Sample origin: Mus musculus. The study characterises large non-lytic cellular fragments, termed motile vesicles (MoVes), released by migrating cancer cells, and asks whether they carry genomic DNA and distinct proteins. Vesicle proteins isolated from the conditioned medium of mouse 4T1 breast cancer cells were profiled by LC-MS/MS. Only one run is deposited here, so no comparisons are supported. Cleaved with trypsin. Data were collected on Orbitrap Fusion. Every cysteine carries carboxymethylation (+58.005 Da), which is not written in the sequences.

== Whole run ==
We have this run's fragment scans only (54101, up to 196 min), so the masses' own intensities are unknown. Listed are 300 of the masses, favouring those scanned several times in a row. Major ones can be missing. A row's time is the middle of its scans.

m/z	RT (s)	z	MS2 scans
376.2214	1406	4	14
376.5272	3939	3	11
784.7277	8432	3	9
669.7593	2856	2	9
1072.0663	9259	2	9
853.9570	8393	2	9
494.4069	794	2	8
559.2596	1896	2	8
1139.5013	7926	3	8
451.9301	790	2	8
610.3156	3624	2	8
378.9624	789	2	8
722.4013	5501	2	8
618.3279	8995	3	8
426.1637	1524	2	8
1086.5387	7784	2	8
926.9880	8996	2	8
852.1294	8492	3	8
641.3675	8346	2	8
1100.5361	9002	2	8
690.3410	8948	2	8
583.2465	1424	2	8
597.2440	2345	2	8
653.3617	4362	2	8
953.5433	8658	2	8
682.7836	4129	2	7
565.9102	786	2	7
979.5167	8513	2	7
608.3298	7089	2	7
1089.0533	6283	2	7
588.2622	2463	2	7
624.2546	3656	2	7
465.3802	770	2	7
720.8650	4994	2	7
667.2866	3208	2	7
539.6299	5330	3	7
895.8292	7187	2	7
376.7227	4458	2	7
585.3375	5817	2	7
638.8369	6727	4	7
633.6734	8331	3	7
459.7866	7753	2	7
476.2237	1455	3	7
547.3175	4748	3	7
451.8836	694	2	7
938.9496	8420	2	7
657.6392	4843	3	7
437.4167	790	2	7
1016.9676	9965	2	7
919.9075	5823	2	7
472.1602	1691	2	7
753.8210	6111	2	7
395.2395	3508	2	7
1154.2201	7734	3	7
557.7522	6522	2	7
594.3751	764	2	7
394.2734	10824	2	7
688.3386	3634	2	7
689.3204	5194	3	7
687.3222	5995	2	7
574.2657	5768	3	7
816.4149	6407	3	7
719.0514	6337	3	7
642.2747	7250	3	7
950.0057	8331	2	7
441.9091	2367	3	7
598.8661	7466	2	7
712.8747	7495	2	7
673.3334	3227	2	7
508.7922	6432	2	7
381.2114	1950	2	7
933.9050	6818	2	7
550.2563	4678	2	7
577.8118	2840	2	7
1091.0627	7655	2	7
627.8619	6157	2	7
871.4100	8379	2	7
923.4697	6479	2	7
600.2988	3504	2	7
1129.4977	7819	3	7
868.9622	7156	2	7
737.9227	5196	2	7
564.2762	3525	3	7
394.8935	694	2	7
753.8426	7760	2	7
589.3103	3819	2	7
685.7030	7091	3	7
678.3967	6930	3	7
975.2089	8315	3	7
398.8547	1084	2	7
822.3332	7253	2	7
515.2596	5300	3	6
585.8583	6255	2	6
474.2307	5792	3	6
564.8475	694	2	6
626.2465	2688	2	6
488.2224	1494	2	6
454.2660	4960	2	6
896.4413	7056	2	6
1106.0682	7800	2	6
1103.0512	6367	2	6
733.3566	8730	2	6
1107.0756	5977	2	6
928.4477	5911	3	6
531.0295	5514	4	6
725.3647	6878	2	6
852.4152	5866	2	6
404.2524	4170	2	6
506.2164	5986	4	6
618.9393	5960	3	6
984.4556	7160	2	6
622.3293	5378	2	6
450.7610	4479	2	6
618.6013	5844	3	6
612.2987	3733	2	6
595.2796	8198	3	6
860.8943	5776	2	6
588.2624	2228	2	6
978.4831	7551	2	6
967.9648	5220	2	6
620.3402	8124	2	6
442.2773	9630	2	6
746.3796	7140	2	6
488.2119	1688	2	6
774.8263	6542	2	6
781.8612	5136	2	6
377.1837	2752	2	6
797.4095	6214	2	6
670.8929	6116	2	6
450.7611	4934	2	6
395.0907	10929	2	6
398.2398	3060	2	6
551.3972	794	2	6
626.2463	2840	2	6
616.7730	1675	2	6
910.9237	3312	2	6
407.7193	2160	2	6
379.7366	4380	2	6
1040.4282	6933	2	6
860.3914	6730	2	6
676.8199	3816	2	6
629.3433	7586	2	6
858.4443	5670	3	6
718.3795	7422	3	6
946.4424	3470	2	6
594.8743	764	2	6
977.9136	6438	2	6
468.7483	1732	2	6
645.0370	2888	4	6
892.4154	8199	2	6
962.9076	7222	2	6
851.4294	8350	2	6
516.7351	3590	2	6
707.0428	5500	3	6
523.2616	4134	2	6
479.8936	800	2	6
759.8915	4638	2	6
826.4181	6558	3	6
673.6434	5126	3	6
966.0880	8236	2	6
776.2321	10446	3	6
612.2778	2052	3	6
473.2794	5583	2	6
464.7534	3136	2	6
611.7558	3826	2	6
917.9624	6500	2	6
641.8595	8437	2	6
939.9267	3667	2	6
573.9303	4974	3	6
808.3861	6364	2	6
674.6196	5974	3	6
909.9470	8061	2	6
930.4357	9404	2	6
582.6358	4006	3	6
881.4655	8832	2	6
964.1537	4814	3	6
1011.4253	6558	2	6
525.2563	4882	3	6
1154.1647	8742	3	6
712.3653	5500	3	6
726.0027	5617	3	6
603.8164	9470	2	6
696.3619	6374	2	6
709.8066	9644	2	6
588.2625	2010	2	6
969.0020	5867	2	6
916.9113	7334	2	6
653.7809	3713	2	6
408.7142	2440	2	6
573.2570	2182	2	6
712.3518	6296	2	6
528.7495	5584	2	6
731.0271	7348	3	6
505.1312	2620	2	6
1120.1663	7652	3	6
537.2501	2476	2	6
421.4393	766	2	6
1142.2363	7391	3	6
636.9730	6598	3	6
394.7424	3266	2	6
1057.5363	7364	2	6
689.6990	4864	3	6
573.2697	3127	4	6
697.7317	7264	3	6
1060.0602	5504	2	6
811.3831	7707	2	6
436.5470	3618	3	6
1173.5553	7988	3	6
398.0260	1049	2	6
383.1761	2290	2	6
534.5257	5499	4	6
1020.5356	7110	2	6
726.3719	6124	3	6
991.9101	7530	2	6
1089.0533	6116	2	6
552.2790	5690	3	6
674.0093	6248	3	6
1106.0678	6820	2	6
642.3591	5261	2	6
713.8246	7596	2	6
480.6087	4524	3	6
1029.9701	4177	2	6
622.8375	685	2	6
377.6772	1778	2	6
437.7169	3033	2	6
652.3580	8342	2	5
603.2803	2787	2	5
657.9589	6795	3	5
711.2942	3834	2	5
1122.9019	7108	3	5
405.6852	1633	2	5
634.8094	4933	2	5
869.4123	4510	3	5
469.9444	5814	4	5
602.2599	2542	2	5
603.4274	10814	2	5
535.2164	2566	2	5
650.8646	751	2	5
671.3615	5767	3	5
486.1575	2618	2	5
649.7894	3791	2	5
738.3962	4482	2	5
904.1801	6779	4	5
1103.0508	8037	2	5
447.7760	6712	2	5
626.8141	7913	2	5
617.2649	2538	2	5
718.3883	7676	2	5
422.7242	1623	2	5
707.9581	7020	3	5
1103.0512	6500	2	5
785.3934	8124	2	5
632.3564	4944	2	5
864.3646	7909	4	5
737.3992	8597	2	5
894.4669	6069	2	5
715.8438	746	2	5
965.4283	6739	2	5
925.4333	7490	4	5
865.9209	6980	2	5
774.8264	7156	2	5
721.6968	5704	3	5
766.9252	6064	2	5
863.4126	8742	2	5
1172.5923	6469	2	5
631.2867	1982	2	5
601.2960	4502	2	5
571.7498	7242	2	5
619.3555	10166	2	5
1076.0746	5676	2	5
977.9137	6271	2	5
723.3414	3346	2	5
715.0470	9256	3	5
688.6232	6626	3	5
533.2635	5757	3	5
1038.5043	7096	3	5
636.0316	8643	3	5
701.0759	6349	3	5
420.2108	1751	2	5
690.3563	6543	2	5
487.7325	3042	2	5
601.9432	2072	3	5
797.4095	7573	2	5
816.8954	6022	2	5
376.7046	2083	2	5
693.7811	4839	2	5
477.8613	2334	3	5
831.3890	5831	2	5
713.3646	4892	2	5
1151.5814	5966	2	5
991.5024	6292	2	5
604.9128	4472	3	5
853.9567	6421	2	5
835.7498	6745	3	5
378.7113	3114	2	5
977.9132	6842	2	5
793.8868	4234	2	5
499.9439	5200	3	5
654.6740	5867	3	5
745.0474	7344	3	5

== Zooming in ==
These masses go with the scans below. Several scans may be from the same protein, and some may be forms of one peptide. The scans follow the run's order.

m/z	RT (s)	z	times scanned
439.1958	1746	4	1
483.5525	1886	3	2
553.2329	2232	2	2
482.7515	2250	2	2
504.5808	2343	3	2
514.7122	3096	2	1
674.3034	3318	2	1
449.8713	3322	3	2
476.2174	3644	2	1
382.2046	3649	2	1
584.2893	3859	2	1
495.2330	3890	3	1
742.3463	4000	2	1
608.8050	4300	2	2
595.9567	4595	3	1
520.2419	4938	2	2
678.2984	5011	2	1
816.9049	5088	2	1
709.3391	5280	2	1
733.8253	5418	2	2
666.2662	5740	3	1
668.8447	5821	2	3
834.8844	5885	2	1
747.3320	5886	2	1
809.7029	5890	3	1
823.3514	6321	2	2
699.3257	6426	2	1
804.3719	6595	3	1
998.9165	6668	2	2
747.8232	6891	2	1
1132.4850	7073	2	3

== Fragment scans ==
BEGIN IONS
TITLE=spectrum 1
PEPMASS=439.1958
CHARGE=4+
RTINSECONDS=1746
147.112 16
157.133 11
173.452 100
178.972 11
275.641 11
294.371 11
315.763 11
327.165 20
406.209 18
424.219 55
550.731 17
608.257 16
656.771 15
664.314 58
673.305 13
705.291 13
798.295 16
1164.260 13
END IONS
Interpretation: ESKPPDSSKDECM[Oxidation]VK
Chance of being right: 0.90
From: Serotransferrin (TF, Q29443, Bos taurus), a common contaminant
Labelled peaks: 147.112 = y1+; 327.165 = b3-H2O+; 424.219 = b4-H2O+; 550.731 = y9++; 656.771 = y11++; 705.291 = y12++; 798.295 = y6+

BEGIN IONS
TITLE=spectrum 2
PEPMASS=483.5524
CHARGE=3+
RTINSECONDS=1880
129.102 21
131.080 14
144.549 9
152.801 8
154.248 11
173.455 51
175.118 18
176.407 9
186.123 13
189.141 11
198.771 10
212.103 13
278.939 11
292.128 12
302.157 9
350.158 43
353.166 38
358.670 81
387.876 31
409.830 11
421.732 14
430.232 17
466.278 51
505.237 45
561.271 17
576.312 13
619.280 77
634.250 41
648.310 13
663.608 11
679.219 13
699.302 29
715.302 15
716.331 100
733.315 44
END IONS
Interpretation: GTGKECVPNSNER
Chance of being right: 0.90
From: Serotransferrin (TF, Q29443, Bos taurus), a common contaminant
Labelled peaks: 131.080 = a2+; 175.118 = y1+; 186.123 = GK internal; 212.103 = PN internal; 350.158 = y6-NH3++; 358.670 = y6++; 505.237 = y4+; 619.280 = y5+; 634.250 = b6+; 699.302 = y6-NH3+; 715.302 = b7-H2O+; 716.331 = y6+; 733.315 = b7+

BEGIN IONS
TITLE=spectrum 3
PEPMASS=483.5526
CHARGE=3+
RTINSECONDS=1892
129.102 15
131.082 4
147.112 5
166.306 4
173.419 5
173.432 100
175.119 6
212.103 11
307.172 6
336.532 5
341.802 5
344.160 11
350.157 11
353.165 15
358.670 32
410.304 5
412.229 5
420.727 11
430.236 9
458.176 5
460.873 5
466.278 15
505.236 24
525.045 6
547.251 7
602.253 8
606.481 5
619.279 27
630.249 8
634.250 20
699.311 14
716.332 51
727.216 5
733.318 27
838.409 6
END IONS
The same precursor as scan 2 and at about the same time. Shared peaks include that scan's b6+, b7+, y1+, y4+, y5+, y6+ and y6++.
Interpretation: GTGKECVPNSNER
Chance of being right: 0.90
From: Serotransferrin (TF, Q29443, Bos taurus), a common contaminant
Labelled peaks: 131.082 = a2+; 175.119 = y1+; 212.103 = PN internal; 350.157 = y6-NH3++; 358.670 = y6++; 505.236 = y4+; 602.253 = y5-NH3+; 619.279 = y5+; 634.250 = b6+; 699.311 = y6-NH3+; 716.332 = y6+; 733.318 = b7+

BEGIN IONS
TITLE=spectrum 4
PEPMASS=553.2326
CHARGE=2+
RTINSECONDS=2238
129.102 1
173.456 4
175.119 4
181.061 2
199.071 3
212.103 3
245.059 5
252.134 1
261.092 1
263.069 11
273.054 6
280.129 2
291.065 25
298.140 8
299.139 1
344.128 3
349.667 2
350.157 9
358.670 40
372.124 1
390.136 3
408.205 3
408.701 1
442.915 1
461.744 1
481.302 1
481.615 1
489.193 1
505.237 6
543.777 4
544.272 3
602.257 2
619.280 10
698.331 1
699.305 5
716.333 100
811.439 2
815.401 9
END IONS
Against scan 2, this peptide measures about 343.18 Da lighter. The peaks in common include scan 2's y1+, y4+, y5+, y6+ and y6++. Shifted by that mass: that scan's b6+ to 291.065 (b2+ here), b7+ to 390.136 (b3+ here).
Interpretation: ECVPNSNER
Chance of being right: 0.99
From: Serotransferrin (TF, Q29443, Bos taurus), a common contaminant
Labelled peaks: 175.119 = y1+; 212.103 = PN internal; 261.092 = CV internal; 263.069 = a2+; 273.054 = b2-H2O+; 291.065 = b2+; 349.667 = y6-H2O++; 350.157 = y6-NH3++; 358.670 = y6++; 372.124 = b3-H2O+; 390.136 = b3+; 408.205 = y7++; 505.237 = y4+; 602.257 = y5-NH3+; 619.280 = y5+; 699.305 = y6-NH3+; 716.333 = y6+; 815.401 = y7+

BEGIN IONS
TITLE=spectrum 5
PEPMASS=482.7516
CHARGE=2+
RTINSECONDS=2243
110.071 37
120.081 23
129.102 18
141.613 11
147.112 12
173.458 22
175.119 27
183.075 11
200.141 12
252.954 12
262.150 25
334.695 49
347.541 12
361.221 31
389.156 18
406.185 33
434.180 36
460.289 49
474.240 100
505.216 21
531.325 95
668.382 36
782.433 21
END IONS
Interpretation: [Formyl]-GPNHAVVSR
Chance of being right: 0.90
From: Serotransferrin (TF, Q29443, Bos taurus), a common contaminant
Labelled peaks: 110.071 = imm(H); 175.119 = y1+; 183.075 = b2+; 262.150 = y2+; 334.695 = y6++; 361.221 = y3+; 406.185 = a4+; 434.180 = b4+; 460.289 = y4+; 474.240 = p-NH3++; 505.216 = b5+; 531.325 = y5+; 668.382 = y6+; 782.433 = y7+

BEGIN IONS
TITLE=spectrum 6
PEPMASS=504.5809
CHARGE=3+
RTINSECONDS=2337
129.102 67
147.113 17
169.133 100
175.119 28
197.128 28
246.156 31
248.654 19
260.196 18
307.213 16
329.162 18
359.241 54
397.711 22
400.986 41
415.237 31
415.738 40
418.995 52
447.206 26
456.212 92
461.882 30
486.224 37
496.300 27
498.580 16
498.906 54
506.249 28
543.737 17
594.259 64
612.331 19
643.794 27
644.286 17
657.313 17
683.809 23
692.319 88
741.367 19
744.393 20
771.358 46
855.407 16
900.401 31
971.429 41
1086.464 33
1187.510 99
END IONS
Interpretation: KPVTDAENCHLAR
Chance of being right: 0.99
From: Serotransferrin (TF, Q29443, Bos taurus), a common contaminant
Labelled peaks: 169.133 = PV-CO internal; 175.119 = y1+; 197.128 = PV internal; 246.156 = y2+; 248.654 = y4++; 307.213 = b3-H2O+; 329.162 = y5++; 359.241 = y3+; 461.882 = y12+++; 486.224 = y8++; 496.300 = y4+; 498.580 = p-H2O+++; 498.906 = p-NH3+++; 543.737 = y9++; 594.259 = y10++; 612.331 = b6+; 643.794 = y11++; 657.313 = y5+; 683.809 = y12-NH3++; 692.319 = y12++; 771.358 = y6+; 900.401 = y7+; 971.429 = y8+; 1086.464 = y9+; 1187.510 = y10+

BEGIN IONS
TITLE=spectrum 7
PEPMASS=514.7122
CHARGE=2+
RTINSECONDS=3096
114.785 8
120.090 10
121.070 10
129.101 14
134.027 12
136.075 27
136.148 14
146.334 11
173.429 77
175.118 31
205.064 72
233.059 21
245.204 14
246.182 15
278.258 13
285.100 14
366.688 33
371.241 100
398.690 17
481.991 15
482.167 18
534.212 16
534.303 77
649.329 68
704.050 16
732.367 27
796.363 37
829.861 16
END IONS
Interpretation: ACM[Oxidation]DYPVR
Chance of being right: 0.99
From: Pituitary tumor-transforming gene 1 protein-interacting protein (Pttg1ip, Q8R143)
Labelled peaks: 136.075 = imm(Y); 175.118 = y1+; 205.064 = a2+; 233.059 = b2+; 366.688 = y6-CH4SO++; 371.241 = y3+; 398.690 = y6++; 534.303 = y4+; 649.329 = y5+; 732.367 = y6-CH4SO+; 796.363 = y6+

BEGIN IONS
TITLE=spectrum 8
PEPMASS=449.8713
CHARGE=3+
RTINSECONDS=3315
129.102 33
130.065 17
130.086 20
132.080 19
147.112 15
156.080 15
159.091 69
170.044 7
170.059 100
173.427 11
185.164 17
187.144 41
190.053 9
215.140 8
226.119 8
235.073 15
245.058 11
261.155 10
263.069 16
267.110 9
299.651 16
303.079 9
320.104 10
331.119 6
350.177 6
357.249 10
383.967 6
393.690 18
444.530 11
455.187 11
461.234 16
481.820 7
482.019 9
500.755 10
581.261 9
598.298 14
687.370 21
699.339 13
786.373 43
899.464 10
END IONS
Interpretation: WCTISTHEANK
Chance of being right: 0.99
From: Serotransferrin (TF, Q29443, Bos taurus), a common contaminant
Labelled peaks: 129.102 = y1-H2O+; 130.086 = y1-NH3+; 147.112 = y1+; 159.091 = imm(W); 261.155 = y2+; 299.651 = y5++; 320.104 = a2+; 350.177 = y6++; 393.690 = y7++; 455.187 = STHE internal; 461.234 = y4+; 500.755 = y9++; 581.261 = y10++; 598.298 = y5+; 699.339 = y6+; 786.373 = y7+; 899.464 = y8+

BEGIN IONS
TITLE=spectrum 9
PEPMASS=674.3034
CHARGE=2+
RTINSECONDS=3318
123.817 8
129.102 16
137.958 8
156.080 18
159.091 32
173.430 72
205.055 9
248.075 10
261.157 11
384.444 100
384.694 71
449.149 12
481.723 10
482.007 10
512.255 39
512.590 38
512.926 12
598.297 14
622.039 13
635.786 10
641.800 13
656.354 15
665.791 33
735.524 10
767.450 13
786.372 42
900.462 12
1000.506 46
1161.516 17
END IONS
The same neutral mass as scan 8, at another charge and at about the same time. Shared peaks include that scan's y2+, y5+ and y7+.
Interpretation: WCTISTHEANK
Chance of being right: 0.99
From: Serotransferrin (TF, Q29443, Bos taurus), a common contaminant
Labelled peaks: 129.102 = y1-H2O+; 159.091 = imm(W); 261.157 = y2+; 449.149 = b3+; 598.297 = y5+; 665.791 = p-NH3++; 786.372 = y7+; 1000.506 = y9+; 1161.516 = y10+

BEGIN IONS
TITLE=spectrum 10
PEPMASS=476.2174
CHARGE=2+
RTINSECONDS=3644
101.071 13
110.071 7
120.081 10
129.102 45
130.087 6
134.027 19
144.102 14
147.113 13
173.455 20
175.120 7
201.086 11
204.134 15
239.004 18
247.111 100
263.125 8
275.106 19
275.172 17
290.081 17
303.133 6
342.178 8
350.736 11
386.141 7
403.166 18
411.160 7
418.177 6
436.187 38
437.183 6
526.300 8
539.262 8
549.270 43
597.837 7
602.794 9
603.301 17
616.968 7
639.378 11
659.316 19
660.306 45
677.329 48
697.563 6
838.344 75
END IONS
Interpretation: LCQLCAGK
Chance of being right: 0.99
From: Serotransferrin (TF, Q29443, Bos taurus), a common contaminant
Labelled peaks: 101.071 = imm(Q); 129.102 = y1-H2O+; 130.087 = y1-NH3+; 147.113 = y1+; 204.134 = y2+; 247.111 = a2+; 275.106 = b2+; 275.172 = y3+; 290.081 = CQ internal; 386.141 = b3-NH3+; 403.166 = b3+; 411.160 = y7-NH3++; 418.177 = y4-H2O+; 436.187 = y4+; 549.270 = y5+; 660.306 = y6-NH3+; 677.329 = y6+; 838.344 = y7+

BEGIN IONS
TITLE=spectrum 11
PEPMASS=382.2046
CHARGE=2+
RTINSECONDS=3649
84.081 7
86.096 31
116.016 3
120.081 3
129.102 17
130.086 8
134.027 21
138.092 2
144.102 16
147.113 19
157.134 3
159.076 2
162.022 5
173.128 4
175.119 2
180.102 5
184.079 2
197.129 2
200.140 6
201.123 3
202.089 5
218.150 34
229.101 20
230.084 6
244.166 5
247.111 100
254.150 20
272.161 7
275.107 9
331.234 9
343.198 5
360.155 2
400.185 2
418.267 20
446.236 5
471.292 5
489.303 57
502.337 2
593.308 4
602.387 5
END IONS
Interpretation: CLASIAK
Chance of being right: 0.99
From: Serotransferrin (TF, Q29443, Bos taurus), a common contaminant
Labelled peaks: 84.081 = imm(K-NH3); 86.096 = imm(L/I); 129.102 = y1-H2O+; 130.086 = y1-NH3+; 134.027 = a1+; 147.113 = y1+; 159.076 = AS internal; 200.140 = y2-H2O+; 201.123 = y2-NH3+; 218.150 = y2+; 247.111 = a2+; 254.150 = LAS-H2O internal; 272.161 = LAS internal; 275.107 = b2+; 331.234 = y3+; 343.198 = ASIA internal; 418.267 = y4+; 471.292 = y5-H2O+; 489.303 = y5+; 602.387 = y6+

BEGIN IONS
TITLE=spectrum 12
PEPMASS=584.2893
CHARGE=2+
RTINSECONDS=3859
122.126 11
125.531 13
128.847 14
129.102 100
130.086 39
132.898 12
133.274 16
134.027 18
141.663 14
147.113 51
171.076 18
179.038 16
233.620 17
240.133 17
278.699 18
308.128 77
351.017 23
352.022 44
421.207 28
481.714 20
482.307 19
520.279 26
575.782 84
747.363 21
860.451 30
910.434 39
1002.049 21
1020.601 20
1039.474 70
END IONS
Interpretation: KENFEVLCK
Chance of being right: 0.99
From: Serotransferrin (TF, Q29443, Bos taurus), a common contaminant
Labelled peaks: 129.102 = y1-H2O+; 130.086 = y1-NH3+; 147.113 = y1+; 240.133 = b2-H2O+; 308.128 = y2+; 421.207 = y3+; 520.279 = y4+; 575.782 = p-NH3++; 747.363 = b6+; 860.451 = b7+; 910.434 = y7+; 1039.474 = y8+

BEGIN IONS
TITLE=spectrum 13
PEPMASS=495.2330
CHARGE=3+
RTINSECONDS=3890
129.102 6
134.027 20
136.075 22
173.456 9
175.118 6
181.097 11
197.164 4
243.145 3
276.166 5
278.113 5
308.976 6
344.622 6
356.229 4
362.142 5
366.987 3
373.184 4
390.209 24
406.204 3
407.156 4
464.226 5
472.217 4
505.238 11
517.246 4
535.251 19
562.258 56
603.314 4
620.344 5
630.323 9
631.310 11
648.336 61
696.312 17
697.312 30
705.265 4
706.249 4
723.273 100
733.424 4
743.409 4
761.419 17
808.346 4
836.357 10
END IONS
Interpretation: KNYELLCGDNTR
Chance of being right: 0.99
From: Serotransferrin (TF, Q29443, Bos taurus), a common contaminant
Labelled peaks: 136.075 = imm(Y); 175.118 = y1+; 243.145 = b2+; 276.166 = y2+; 278.113 = NY internal; 362.142 = y6++; 373.184 = y3-NH3+; 390.209 = y3+; 406.204 = b3+; 407.156 = NYE internal; 505.238 = y4+; 517.246 = b4-H2O+; 535.251 = b4+; 562.258 = y5+; 620.344 = a5+; 630.323 = b5-H2O+; 631.310 = b5-NH3+; 648.336 = b5+; 705.265 = y6-H2O+; 706.249 = y6-NH3+; 723.273 = y6+; 733.424 = a6+; 743.409 = b6-H2O+; 761.419 = b6+; 836.357 = y7+

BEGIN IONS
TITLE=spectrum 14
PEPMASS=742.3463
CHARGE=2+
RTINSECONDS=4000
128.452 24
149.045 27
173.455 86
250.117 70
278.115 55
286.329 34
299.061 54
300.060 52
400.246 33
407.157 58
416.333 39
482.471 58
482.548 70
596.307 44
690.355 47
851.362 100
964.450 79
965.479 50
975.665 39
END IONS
Interpretation: NYELLCGDNTRK
Chance of being right: 0.90
From: Serotransferrin (TF, Q29443, Bos taurus), a common contaminant
Labelled peaks: 250.117 = a2+; 278.115 = b2+; 407.157 = b3+; 690.355 = y6+; 851.362 = b7+; 964.450 = y8+

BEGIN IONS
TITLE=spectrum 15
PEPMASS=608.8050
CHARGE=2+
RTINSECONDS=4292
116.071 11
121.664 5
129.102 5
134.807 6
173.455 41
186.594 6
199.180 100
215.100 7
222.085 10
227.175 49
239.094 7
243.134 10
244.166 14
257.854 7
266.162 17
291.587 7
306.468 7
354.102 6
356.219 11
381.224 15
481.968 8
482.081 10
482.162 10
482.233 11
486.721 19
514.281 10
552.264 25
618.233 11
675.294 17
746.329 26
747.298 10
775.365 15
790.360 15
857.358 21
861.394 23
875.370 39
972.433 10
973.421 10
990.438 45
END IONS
Interpretation: LLEACTFHKP
Chance of being right: 0.99
From: Serotransferrin (TF, Q29443, Bos taurus), a common contaminant
Labelled peaks: 116.071 = y1+; 199.180 = a2+; 227.175 = b2+; 243.134 = LE internal; 244.166 = y2+; 266.162 = HK internal; 356.219 = b3+; 381.224 = y3+; 486.721 = y8-H2O++; 514.281 = TFHK internal; 552.264 = y9++; 790.360 = y6+; 861.394 = y7+; 972.433 = y8-H2O+; 990.438 = y8+

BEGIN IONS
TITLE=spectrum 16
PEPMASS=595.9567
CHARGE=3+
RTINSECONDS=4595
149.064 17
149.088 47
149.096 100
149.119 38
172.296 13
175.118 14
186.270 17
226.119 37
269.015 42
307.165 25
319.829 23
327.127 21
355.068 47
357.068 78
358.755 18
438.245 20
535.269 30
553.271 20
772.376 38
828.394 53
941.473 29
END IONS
Interpretation: DKPDNFQLFQS[Formyl]PHGK
Chance of being right: 0.40
Next best: something else 0.60
From: Serotransferrin (TF, Q29443, Bos taurus), a common contaminant, if the peptide is right
Labelled peaks: 226.119 = b2-H2O+; 327.127 = PDN internal; 438.245 = y4+; 535.269 = y9++; 553.271 = y5+; 828.394 = y7+; 941.473 = y8+

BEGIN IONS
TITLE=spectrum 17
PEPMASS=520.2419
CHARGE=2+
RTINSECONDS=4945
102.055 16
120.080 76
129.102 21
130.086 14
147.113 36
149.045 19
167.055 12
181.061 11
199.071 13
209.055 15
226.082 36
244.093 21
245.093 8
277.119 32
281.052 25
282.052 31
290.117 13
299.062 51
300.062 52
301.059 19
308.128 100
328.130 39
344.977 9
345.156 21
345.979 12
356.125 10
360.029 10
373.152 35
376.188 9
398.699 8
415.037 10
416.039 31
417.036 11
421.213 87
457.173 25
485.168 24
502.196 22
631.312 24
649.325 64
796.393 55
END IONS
Compared with scan 12, the neutral mass is about 128.09 Da lighter. The peaks in common include scan 12's y1+, y2+ and y3+.
Interpretation: ENFEVLCK
Chance of being right: 0.98
From: Serotransferrin (TF, Q29443, Bos taurus), a common contaminant
Labelled peaks: 102.055 = a1+; 120.080 = imm(F); 129.102 = y1-H2O+; 130.086 = y1-NH3+; 147.113 = y1+; 226.082 = b2-H2O+; 244.093 = b2+; 277.119 = FE internal; 290.117 = y2-H2O+; 308.128 = y2+; 373.152 = b3-H2O+; 376.188 = FEV internal; 398.699 = y6++; 421.213 = y3+; 502.196 = b4-H2O+; 631.312 = y5-H2O+; 649.325 = y5+; 796.393 = y6+

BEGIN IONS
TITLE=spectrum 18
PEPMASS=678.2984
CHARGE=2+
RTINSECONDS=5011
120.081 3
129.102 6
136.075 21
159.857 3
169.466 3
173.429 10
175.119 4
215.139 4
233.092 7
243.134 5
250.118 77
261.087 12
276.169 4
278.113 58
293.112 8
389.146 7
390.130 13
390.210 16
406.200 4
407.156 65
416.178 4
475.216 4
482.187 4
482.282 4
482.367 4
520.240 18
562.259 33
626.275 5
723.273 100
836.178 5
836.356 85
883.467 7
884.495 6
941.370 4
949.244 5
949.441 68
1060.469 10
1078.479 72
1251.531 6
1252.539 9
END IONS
Against scan 13, this peptide measures about 128.09 Da lighter. Shared peaks include scan 13's y1+, y2+, y3+, y5+, y6+ and y7+. Shifted by that mass: scan 13's b3+ to 278.113 (b2+ here), b4+ to 407.156 (b3+ here), b5+ to 520.240 (b4+ here).
Interpretation: NYELLCGDNTR
Chance of being right: 0.99
From: Serotransferrin (TF, Q29443, Bos taurus), a common contaminant
Labelled peaks: 136.075 = imm(Y); 175.119 = y1+; 215.139 = EL-CO internal; 243.134 = EL internal; 250.118 = a2+; 261.087 = b2-NH3+; 276.169 = y2+; 278.113 = b2+; 293.112 = YE internal; 389.146 = b3-H2O+; 390.130 = b3-NH3+; 390.210 = y3+; 406.200 = YEL internal; 407.156 = b3+; 520.240 = b4+; 562.259 = y5+; 723.273 = y6+; 836.356 = y7+; 949.441 = y8+; 1060.469 = y9-H2O+; 1078.479 = y9+

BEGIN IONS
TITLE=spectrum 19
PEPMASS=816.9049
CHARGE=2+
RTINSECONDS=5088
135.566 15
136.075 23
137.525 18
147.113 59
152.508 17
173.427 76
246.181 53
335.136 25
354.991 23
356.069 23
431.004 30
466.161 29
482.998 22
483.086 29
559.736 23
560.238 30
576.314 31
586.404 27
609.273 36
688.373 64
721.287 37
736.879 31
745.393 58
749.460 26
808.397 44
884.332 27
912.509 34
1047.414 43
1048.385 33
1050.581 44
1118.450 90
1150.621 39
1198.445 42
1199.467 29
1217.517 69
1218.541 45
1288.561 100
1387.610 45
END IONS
Interpretation: [Formyl]-DNPQTHYYAVAVVK
Chance of being right: 0.85
Next best: something else 0.15
From: Serotransferrin (TF, Q29443, Bos taurus), a common contaminant
Labelled peaks: 136.075 = imm(Y); 147.113 = y1+; 246.181 = y2+; 466.161 = b4-NH3+; 559.736 = b9++; 560.238 = b9++ M+1; 609.273 = b10++; 688.373 = y12++; 721.287 = b6+; 736.879 = y13-NH3++; 745.393 = y13++; 749.460 = y7+; 808.397 = p-NH3++; 912.509 = y8+; 1047.414 = b8+; 1118.450 = b9+; 1150.621 = y10+; 1217.517 = b10+; 1288.561 = b11+; 1387.610 = b12+

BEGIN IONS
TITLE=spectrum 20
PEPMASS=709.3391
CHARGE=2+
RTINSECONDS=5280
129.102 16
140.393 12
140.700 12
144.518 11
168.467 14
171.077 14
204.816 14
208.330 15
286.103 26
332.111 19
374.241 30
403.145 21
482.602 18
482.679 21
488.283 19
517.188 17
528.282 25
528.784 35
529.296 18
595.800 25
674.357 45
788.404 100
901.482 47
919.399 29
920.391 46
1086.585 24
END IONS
Interpretation: [Formyl]-TSDANINWNNLK
Chance of being right: 0.85
Next best: something else 0.15
From: Serotransferrin (TF, Q29443, Bos taurus), a common contaminant
Labelled peaks: 129.102 = y1-H2O+; 332.111 = b3+; 374.241 = y3+; 403.145 = b4+; 488.283 = y4+; 517.188 = b5+; 674.357 = y5+; 788.404 = y6+; 901.482 = y7+; 1086.585 = y9+

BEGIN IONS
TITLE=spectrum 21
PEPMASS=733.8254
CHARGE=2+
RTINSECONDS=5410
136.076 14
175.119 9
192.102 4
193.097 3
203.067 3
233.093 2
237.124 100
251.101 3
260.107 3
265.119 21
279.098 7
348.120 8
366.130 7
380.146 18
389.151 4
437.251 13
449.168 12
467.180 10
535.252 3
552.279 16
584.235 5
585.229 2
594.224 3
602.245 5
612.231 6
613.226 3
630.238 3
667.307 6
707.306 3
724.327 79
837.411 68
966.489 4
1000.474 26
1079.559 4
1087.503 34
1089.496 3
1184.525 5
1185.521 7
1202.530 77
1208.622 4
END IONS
Interpretation: TYDSYLGDDYVR
Chance of being right: 0.99
From: Serotransferrin (TF, Q29443, Bos taurus), a common contaminant
Labelled peaks: 136.076 = imm(Y); 175.119 = y1+; 203.067 = DS internal; 233.093 = SY-H2O internal; 237.124 = a2+; 251.101 = SY internal; 265.119 = b2+; 279.098 = YD internal; 348.120 = YDS-H2O internal; 366.130 = YDS internal; 380.146 = b3+; 437.251 = y3+; 449.168 = b4-H2O+; 467.180 = b4+; 535.252 = y4-NH3+; 552.279 = y4+; 602.245 = a5+; 612.231 = b5-H2O+; 630.238 = b5+; 667.307 = y5+; 707.306 = y6-NH3+; 724.327 = y6+; 837.411 = y7+; 1000.474 = y8+; 1087.503 = y9+; 1184.525 = y10-H2O+; 1185.521 = y10-H2O+ M+1; 1202.530 = y10+

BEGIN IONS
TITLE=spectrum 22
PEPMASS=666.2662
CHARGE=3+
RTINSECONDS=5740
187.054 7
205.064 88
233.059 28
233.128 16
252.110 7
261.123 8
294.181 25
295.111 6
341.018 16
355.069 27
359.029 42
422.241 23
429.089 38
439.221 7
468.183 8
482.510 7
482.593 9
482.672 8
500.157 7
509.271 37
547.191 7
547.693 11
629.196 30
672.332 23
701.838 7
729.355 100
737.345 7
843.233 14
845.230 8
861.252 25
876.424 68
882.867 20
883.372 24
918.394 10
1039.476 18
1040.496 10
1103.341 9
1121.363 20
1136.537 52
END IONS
Interpretation: CACSNHEPYFGYSGAFK
Chance of being right: 0.99
From: Serotransferrin (TF, Q29443, Bos taurus), a common contaminant
Labelled peaks: 205.064 = a2+; 233.059 = b2+; 233.128 = PY-CO internal; 252.110 = NH internal; 261.123 = PY internal; 294.181 = y2+; 422.241 = y4+; 468.183 = SNHE internal; 500.157 = CSNH internal; 509.271 = y5+; 672.332 = y6+; 729.355 = y7+; 843.233 = b7-H2O+; 861.252 = b7+; 876.424 = y8+; 882.867 = y15++; 883.372 = y15++ M+1; 918.394 = y16++; 1039.476 = y9+; 1121.363 = b9+; 1136.537 = y10+

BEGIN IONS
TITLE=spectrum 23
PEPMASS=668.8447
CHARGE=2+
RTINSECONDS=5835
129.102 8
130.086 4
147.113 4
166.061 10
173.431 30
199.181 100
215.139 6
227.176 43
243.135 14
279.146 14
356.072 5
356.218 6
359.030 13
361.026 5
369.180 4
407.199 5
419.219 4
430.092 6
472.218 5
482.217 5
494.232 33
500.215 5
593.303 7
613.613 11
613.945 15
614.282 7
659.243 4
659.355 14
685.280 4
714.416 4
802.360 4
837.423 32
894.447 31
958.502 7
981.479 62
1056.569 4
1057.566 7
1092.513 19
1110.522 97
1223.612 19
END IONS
Interpretation: ILESGPFVSCVK
Chance of being right: 0.99
From: Serotransferrin (TF, Q29443, Bos taurus), a common contaminant
Labelled peaks: 129.102 = y1-H2O+; 130.086 = y1-NH3+; 147.113 = y1+; 199.181 = a2+; 215.139 = LE-CO internal; 227.176 = b2+; 243.135 = LE internal; 356.218 = b3+; 407.199 = y3+; 419.219 = y7++; 494.232 = y4+; 593.303 = y5+; 837.423 = y7+; 894.447 = y8+; 981.479 = y9+; 1092.513 = y10-H2O+; 1110.522 = y10+; 1223.612 = y11+

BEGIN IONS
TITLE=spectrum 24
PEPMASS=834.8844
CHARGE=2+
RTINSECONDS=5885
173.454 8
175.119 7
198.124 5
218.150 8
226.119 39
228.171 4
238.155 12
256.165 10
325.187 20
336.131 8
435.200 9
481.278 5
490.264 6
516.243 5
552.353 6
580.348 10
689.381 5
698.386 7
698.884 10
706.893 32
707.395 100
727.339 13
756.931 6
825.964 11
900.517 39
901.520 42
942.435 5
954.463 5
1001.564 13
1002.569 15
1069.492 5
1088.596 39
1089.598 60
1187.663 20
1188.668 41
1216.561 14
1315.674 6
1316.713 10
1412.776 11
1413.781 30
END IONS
Interpretation: HS[Formyl]TVFDNLPNPEDR
Chance of being right: 0.25
Next best: HST[Formyl]VFDNLPNPEDR 0.10; something else 0.65
From: Serotransferrin (TF, Q29443, Bos taurus), a common contaminant, if the peptide is right
Labelled peaks, taking the likeliest candidate: 175.119 = y1+; 336.131 = b3-H2O+; 435.200 = b4-H2O+; 516.243 = y4+; 727.339 = y6+; 942.435 = b8+; 954.463 = y8+; 1069.492 = y9+; 1216.561 = y10+

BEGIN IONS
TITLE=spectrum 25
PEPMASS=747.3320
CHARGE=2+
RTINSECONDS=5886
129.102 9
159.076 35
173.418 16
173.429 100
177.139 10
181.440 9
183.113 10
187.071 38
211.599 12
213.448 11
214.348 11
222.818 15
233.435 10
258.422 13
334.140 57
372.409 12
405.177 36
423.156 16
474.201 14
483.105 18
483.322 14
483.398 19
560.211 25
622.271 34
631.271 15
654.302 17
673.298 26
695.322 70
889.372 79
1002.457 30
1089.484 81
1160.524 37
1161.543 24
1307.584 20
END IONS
Interpretation: [Formyl]-GTFASLSELHCDK
Chance of being right: 0.85
Next best: GT[Formyl]FASLSELHCDK 0.05
From: Hemoglobin subunit beta-2 (Hbb-b2, P02089) (or a close relative)
Labelled peaks, taking the likeliest candidate: 129.102 = y1-H2O+; 159.076 = a2+; 187.071 = b2+; 334.140 = b3+; 405.177 = b4+; 423.156 = y3+; 474.201 = b5-H2O+; 560.211 = y4+; 654.302 = y11++; 673.298 = y5+; 889.372 = y7+; 1002.457 = y8+; 1089.484 = y9+; 1160.524 = y10+; 1307.584 = y11+

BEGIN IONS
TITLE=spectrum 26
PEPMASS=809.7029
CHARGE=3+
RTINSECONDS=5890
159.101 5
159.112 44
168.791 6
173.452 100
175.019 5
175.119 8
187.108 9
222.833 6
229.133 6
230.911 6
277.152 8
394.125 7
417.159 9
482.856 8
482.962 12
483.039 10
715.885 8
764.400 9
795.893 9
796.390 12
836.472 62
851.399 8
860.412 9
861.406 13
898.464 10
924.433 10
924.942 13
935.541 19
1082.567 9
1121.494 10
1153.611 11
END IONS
Interpretation: SVDDYQECYLAM[Oxidation]VPSHAVVAR
Chance of being right: 0.99
From: Serotransferrin (TF, Q29443, Bos taurus), a common contaminant
Labelled peaks: 159.112 = a2+; 175.119 = y1+; 187.108 = b2+; 229.133 = y2-NH3+; 277.152 = YL internal; 394.125 = DDY internal; 417.159 = b4+; 795.893 = y14++; 796.390 = y14++ M+1; 836.472 = y8+; 851.399 = y15-H2O++; 860.412 = y15++; 924.433 = y16++; 924.942 = y16++ M+1; 935.541 = y9+; 1082.567 = y10+; 1153.611 = y11+

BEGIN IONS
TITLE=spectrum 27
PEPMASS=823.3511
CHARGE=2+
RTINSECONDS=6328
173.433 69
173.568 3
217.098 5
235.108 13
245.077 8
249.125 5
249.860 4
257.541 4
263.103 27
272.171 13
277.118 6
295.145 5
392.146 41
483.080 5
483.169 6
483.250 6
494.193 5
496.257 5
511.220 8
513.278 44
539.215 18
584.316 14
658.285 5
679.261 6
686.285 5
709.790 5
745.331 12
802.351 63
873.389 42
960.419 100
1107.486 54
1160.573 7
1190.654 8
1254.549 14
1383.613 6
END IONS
Interpretation: FDEFFSAGCAPGSPR
Chance of being right: 0.99
From: Serotransferrin (TF, Q29443, Bos taurus), a common contaminant
Labelled peaks: 235.108 = a2+; 245.077 = DE internal; 249.125 = EF-CO internal; 263.103 = b2+; 272.171 = y2+; 277.118 = EF internal; 295.145 = FF internal; 392.146 = b3+; 496.257 = y5-NH3+; 511.220 = a4+; 513.278 = y5+; 539.215 = b4+; 584.316 = y6+; 658.285 = a5+; 686.285 = b5+; 745.331 = y7+; 802.351 = y8+; 873.389 = y9+; 960.419 = y10+; 1107.486 = y11+; 1254.549 = y12+; 1383.613 = y13+

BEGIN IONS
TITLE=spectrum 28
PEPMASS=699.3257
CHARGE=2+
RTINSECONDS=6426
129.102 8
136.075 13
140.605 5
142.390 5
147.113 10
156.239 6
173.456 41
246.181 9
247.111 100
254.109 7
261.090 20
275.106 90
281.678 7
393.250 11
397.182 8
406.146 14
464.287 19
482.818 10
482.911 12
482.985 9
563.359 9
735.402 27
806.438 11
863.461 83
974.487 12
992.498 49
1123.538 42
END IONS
Interpretation: CLMEGAGDVAFVK
Chance of being right: 0.99
From: Serotransferrin (TF, Q29443, Bos taurus), a common contaminant
Labelled peaks: 129.102 = y1-H2O+; 147.113 = y1+; 246.181 = y2+; 247.111 = a2+; 261.090 = ME internal; 275.106 = b2+; 393.250 = y3+; 406.146 = b3+; 464.287 = y4+; 563.359 = y5+; 735.402 = y7+; 806.438 = y8+; 863.461 = y9+; 974.487 = y10-H2O+; 992.498 = y10+; 1123.538 = y11+

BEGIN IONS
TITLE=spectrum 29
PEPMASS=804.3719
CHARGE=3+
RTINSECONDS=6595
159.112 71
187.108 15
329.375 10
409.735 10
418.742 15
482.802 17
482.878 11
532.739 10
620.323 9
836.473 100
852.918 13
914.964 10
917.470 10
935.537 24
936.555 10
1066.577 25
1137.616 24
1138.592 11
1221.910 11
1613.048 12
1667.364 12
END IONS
Against scan 26, this peptide measures about 15.99 Da lighter. Shared peaks include scan 26's b2+, y8+ and y9+. Shifted by that mass: scan 26's y10+ to 1066.577, y11+ to 1137.616.
Interpretation: SVDDYQECYLAMVPSHAVVAR
Chance of being right: 0.90
From: Serotransferrin (TF, Q29443, Bos taurus), a common contaminant
Labelled peaks: 159.112 = a2+; 187.108 = b2+; 409.735 = y8-H2O++; 418.742 = y8++; 836.473 = y8+; 935.537 = y9+; 1066.577 = y10+; 1137.616 = y11+

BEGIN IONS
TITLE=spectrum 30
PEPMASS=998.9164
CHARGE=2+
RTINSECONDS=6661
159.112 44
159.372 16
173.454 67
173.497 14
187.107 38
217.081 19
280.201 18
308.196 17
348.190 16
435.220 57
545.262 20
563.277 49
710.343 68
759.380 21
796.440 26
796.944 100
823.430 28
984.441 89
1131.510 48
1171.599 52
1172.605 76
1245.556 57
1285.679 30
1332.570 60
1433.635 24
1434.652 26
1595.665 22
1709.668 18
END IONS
Interpretation: SVTDCTSNFCLFQSNSK
Chance of being right: 0.99
From: Serotransferrin (TF, Q29443, Bos taurus), a common contaminant
Labelled peaks: 159.112 = a2+; 187.107 = b2+; 217.081 = TD internal; 348.190 = y3+; 435.220 = y4+; 545.262 = y5-H2O+; 563.277 = y5+; 710.343 = y6+; 823.430 = y7+; 984.441 = y8+; 1131.510 = y9+; 1245.556 = y10+; 1332.570 = y11+; 1433.635 = y12+; 1709.668 = y14+

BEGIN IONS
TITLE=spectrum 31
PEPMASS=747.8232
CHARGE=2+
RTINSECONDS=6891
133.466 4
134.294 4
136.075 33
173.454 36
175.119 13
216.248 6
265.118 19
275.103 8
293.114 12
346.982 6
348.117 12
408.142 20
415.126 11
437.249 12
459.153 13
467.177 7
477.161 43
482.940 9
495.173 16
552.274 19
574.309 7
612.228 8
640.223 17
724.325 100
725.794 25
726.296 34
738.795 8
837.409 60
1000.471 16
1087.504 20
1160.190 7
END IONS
Against scan 21, the neutral mass is about 28.00 Da heavier. Shared peaks include that scan's y1+, y3+, y4+, y6+, y7+, y8+ and y9+. Shifted by that mass: scan 21's b2+ to 293.114, b3+ to 408.142, b4+ to 495.173.
Interpretation: [Formyl]-TYDSYLGDDYVR
Chance of being right: 0.90
From: Serotransferrin (TF, Q29443, Bos taurus), a common contaminant
Labelled peaks: 136.075 = imm(Y); 175.119 = y1+; 265.118 = a2+; 275.103 = b2-H2O+; 293.114 = b2+; 408.142 = b3+; 437.249 = y3+; 467.177 = a4+; 477.161 = b4-H2O+; 495.173 = b4+; 552.274 = y4+; 640.223 = b5-H2O+; 724.325 = y6+; 837.409 = y7+; 1000.471 = y8+; 1087.504 = y9+

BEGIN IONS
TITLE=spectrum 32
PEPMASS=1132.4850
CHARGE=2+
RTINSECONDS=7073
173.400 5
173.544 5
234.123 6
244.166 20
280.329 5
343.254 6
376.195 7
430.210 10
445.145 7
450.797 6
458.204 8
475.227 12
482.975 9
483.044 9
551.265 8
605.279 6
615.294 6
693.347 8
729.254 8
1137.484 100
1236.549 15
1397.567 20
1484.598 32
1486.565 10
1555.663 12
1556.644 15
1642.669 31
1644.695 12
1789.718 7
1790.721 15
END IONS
Interpretation: AAANFFSASCVPCADQSSFPK
Chance of being right: 0.90
From: Serotransferrin (TF, Q29443, Bos taurus), a common contaminant
Labelled peaks: 244.166 = y2+; 458.204 = b5-NH3+; 475.227 = b5+; 605.279 = b6-NH3+; 693.347 = y6+; 1137.484 = y10+; 1236.549 = y11+; 1397.567 = y12+; 1484.598 = y13+; 1642.669 = y15+; 1789.718 = y16+; 1790.721 = y16+ M+1

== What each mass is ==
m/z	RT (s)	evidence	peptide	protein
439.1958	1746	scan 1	ESKPPDSSKDECM[Oxidation]VK	TF of Bos taurus, a contaminant
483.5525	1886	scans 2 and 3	GTGKECVPNSNER	TF of Bos taurus, a contaminant
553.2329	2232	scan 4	ECVPNSNER	TF of Bos taurus, a contaminant
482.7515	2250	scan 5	[Formyl]-GPNHAVVSR	TF of Bos taurus, a contaminant
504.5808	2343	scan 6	KPVTDAENCHLAR	TF of Bos taurus, a contaminant
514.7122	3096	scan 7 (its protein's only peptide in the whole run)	ACM[Oxidation]DYPVR	Pttg1ip (rests on one peptide)
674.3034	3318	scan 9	WCTISTHEANK	TF of Bos taurus, a contaminant
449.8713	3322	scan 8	WCTISTHEANK	TF of Bos taurus, a contaminant
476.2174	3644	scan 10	LCQLCAGK	TF of Bos taurus, a contaminant
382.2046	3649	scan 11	CLASIAK	TF of Bos taurus, a contaminant
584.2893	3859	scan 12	KENFEVLCK	TF of Bos taurus, a contaminant
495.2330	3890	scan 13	KNYELLCGDNTR	TF of Bos taurus, a contaminant
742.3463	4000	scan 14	NYELLCGDNTRK	TF of Bos taurus, a contaminant
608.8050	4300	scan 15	LLEACTFHKP	TF of Bos taurus, a contaminant
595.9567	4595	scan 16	DKPDNFQLFQS[Formyl]PHGK (only a guess)	TF of Bos taurus, a contaminant, if the peptide is right
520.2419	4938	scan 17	ENFEVLCK	TF of Bos taurus, a contaminant
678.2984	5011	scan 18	NYELLCGDNTR	TF of Bos taurus, a contaminant
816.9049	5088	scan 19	[Formyl]-DNPQTHYYAVAVVK	TF of Bos taurus, a contaminant
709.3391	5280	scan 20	[Formyl]-TSDANINWNNLK	TF of Bos taurus, a contaminant
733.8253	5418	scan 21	TYDSYLGDDYVR	TF of Bos taurus, a contaminant
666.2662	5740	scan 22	CACSNHEPYFGYSGAFK	TF of Bos taurus, a contaminant
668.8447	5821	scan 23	ILESGPFVSCVK	TF of Bos taurus, a contaminant
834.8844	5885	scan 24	HS[Formyl]TVFDNLPNPEDR (only a guess)	TF of Bos taurus, a contaminant, if the peptide is right
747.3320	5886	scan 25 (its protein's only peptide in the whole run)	[Formyl]-GTFASLSELHCDK (site uncertain)	Hbb-b2 (or a close relative) (rests on one peptide)
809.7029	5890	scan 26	SVDDYQECYLAM[Oxidation]VPSHAVVAR	TF of Bos taurus, a contaminant
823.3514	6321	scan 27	FDEFFSAGCAPGSPR	TF of Bos taurus, a contaminant
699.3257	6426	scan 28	CLMEGAGDVAFVK	TF of Bos taurus, a contaminant
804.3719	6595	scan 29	SVDDYQECYLAMVPSHAVVAR	TF of Bos taurus, a contaminant
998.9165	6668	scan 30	SVTDCTSNFCLFQSNSK	TF of Bos taurus, a contaminant
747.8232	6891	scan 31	[Formyl]-TYDSYLGDDYVR	TF of Bos taurus, a contaminant
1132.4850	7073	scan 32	AAANFFSASCVPCADQSSFPK	TF of Bos taurus, a contaminant

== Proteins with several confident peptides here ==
- Scans 1, 2, 3, 4, 5, 6, 8, 9, 10, 11, 12, 13, 14, 15, 17, 18, 19, 20, 21, 22, 23, 26, 27, 28, 29, 30, 31 and 32: 24 peptides of Serotransferrin (TF, Q29443, Bos taurus), a common contaminant. These scans cover residues 27-37, 48-59, 107-120, 167-195, 200-229, 244-277, 351-365, 457-468, 499-513, 527-539, 582-590, 595-616, 637-653, 663-669, 671-682 and 695-704 of its 704 residues. Scans 16 and 24 may belong here too.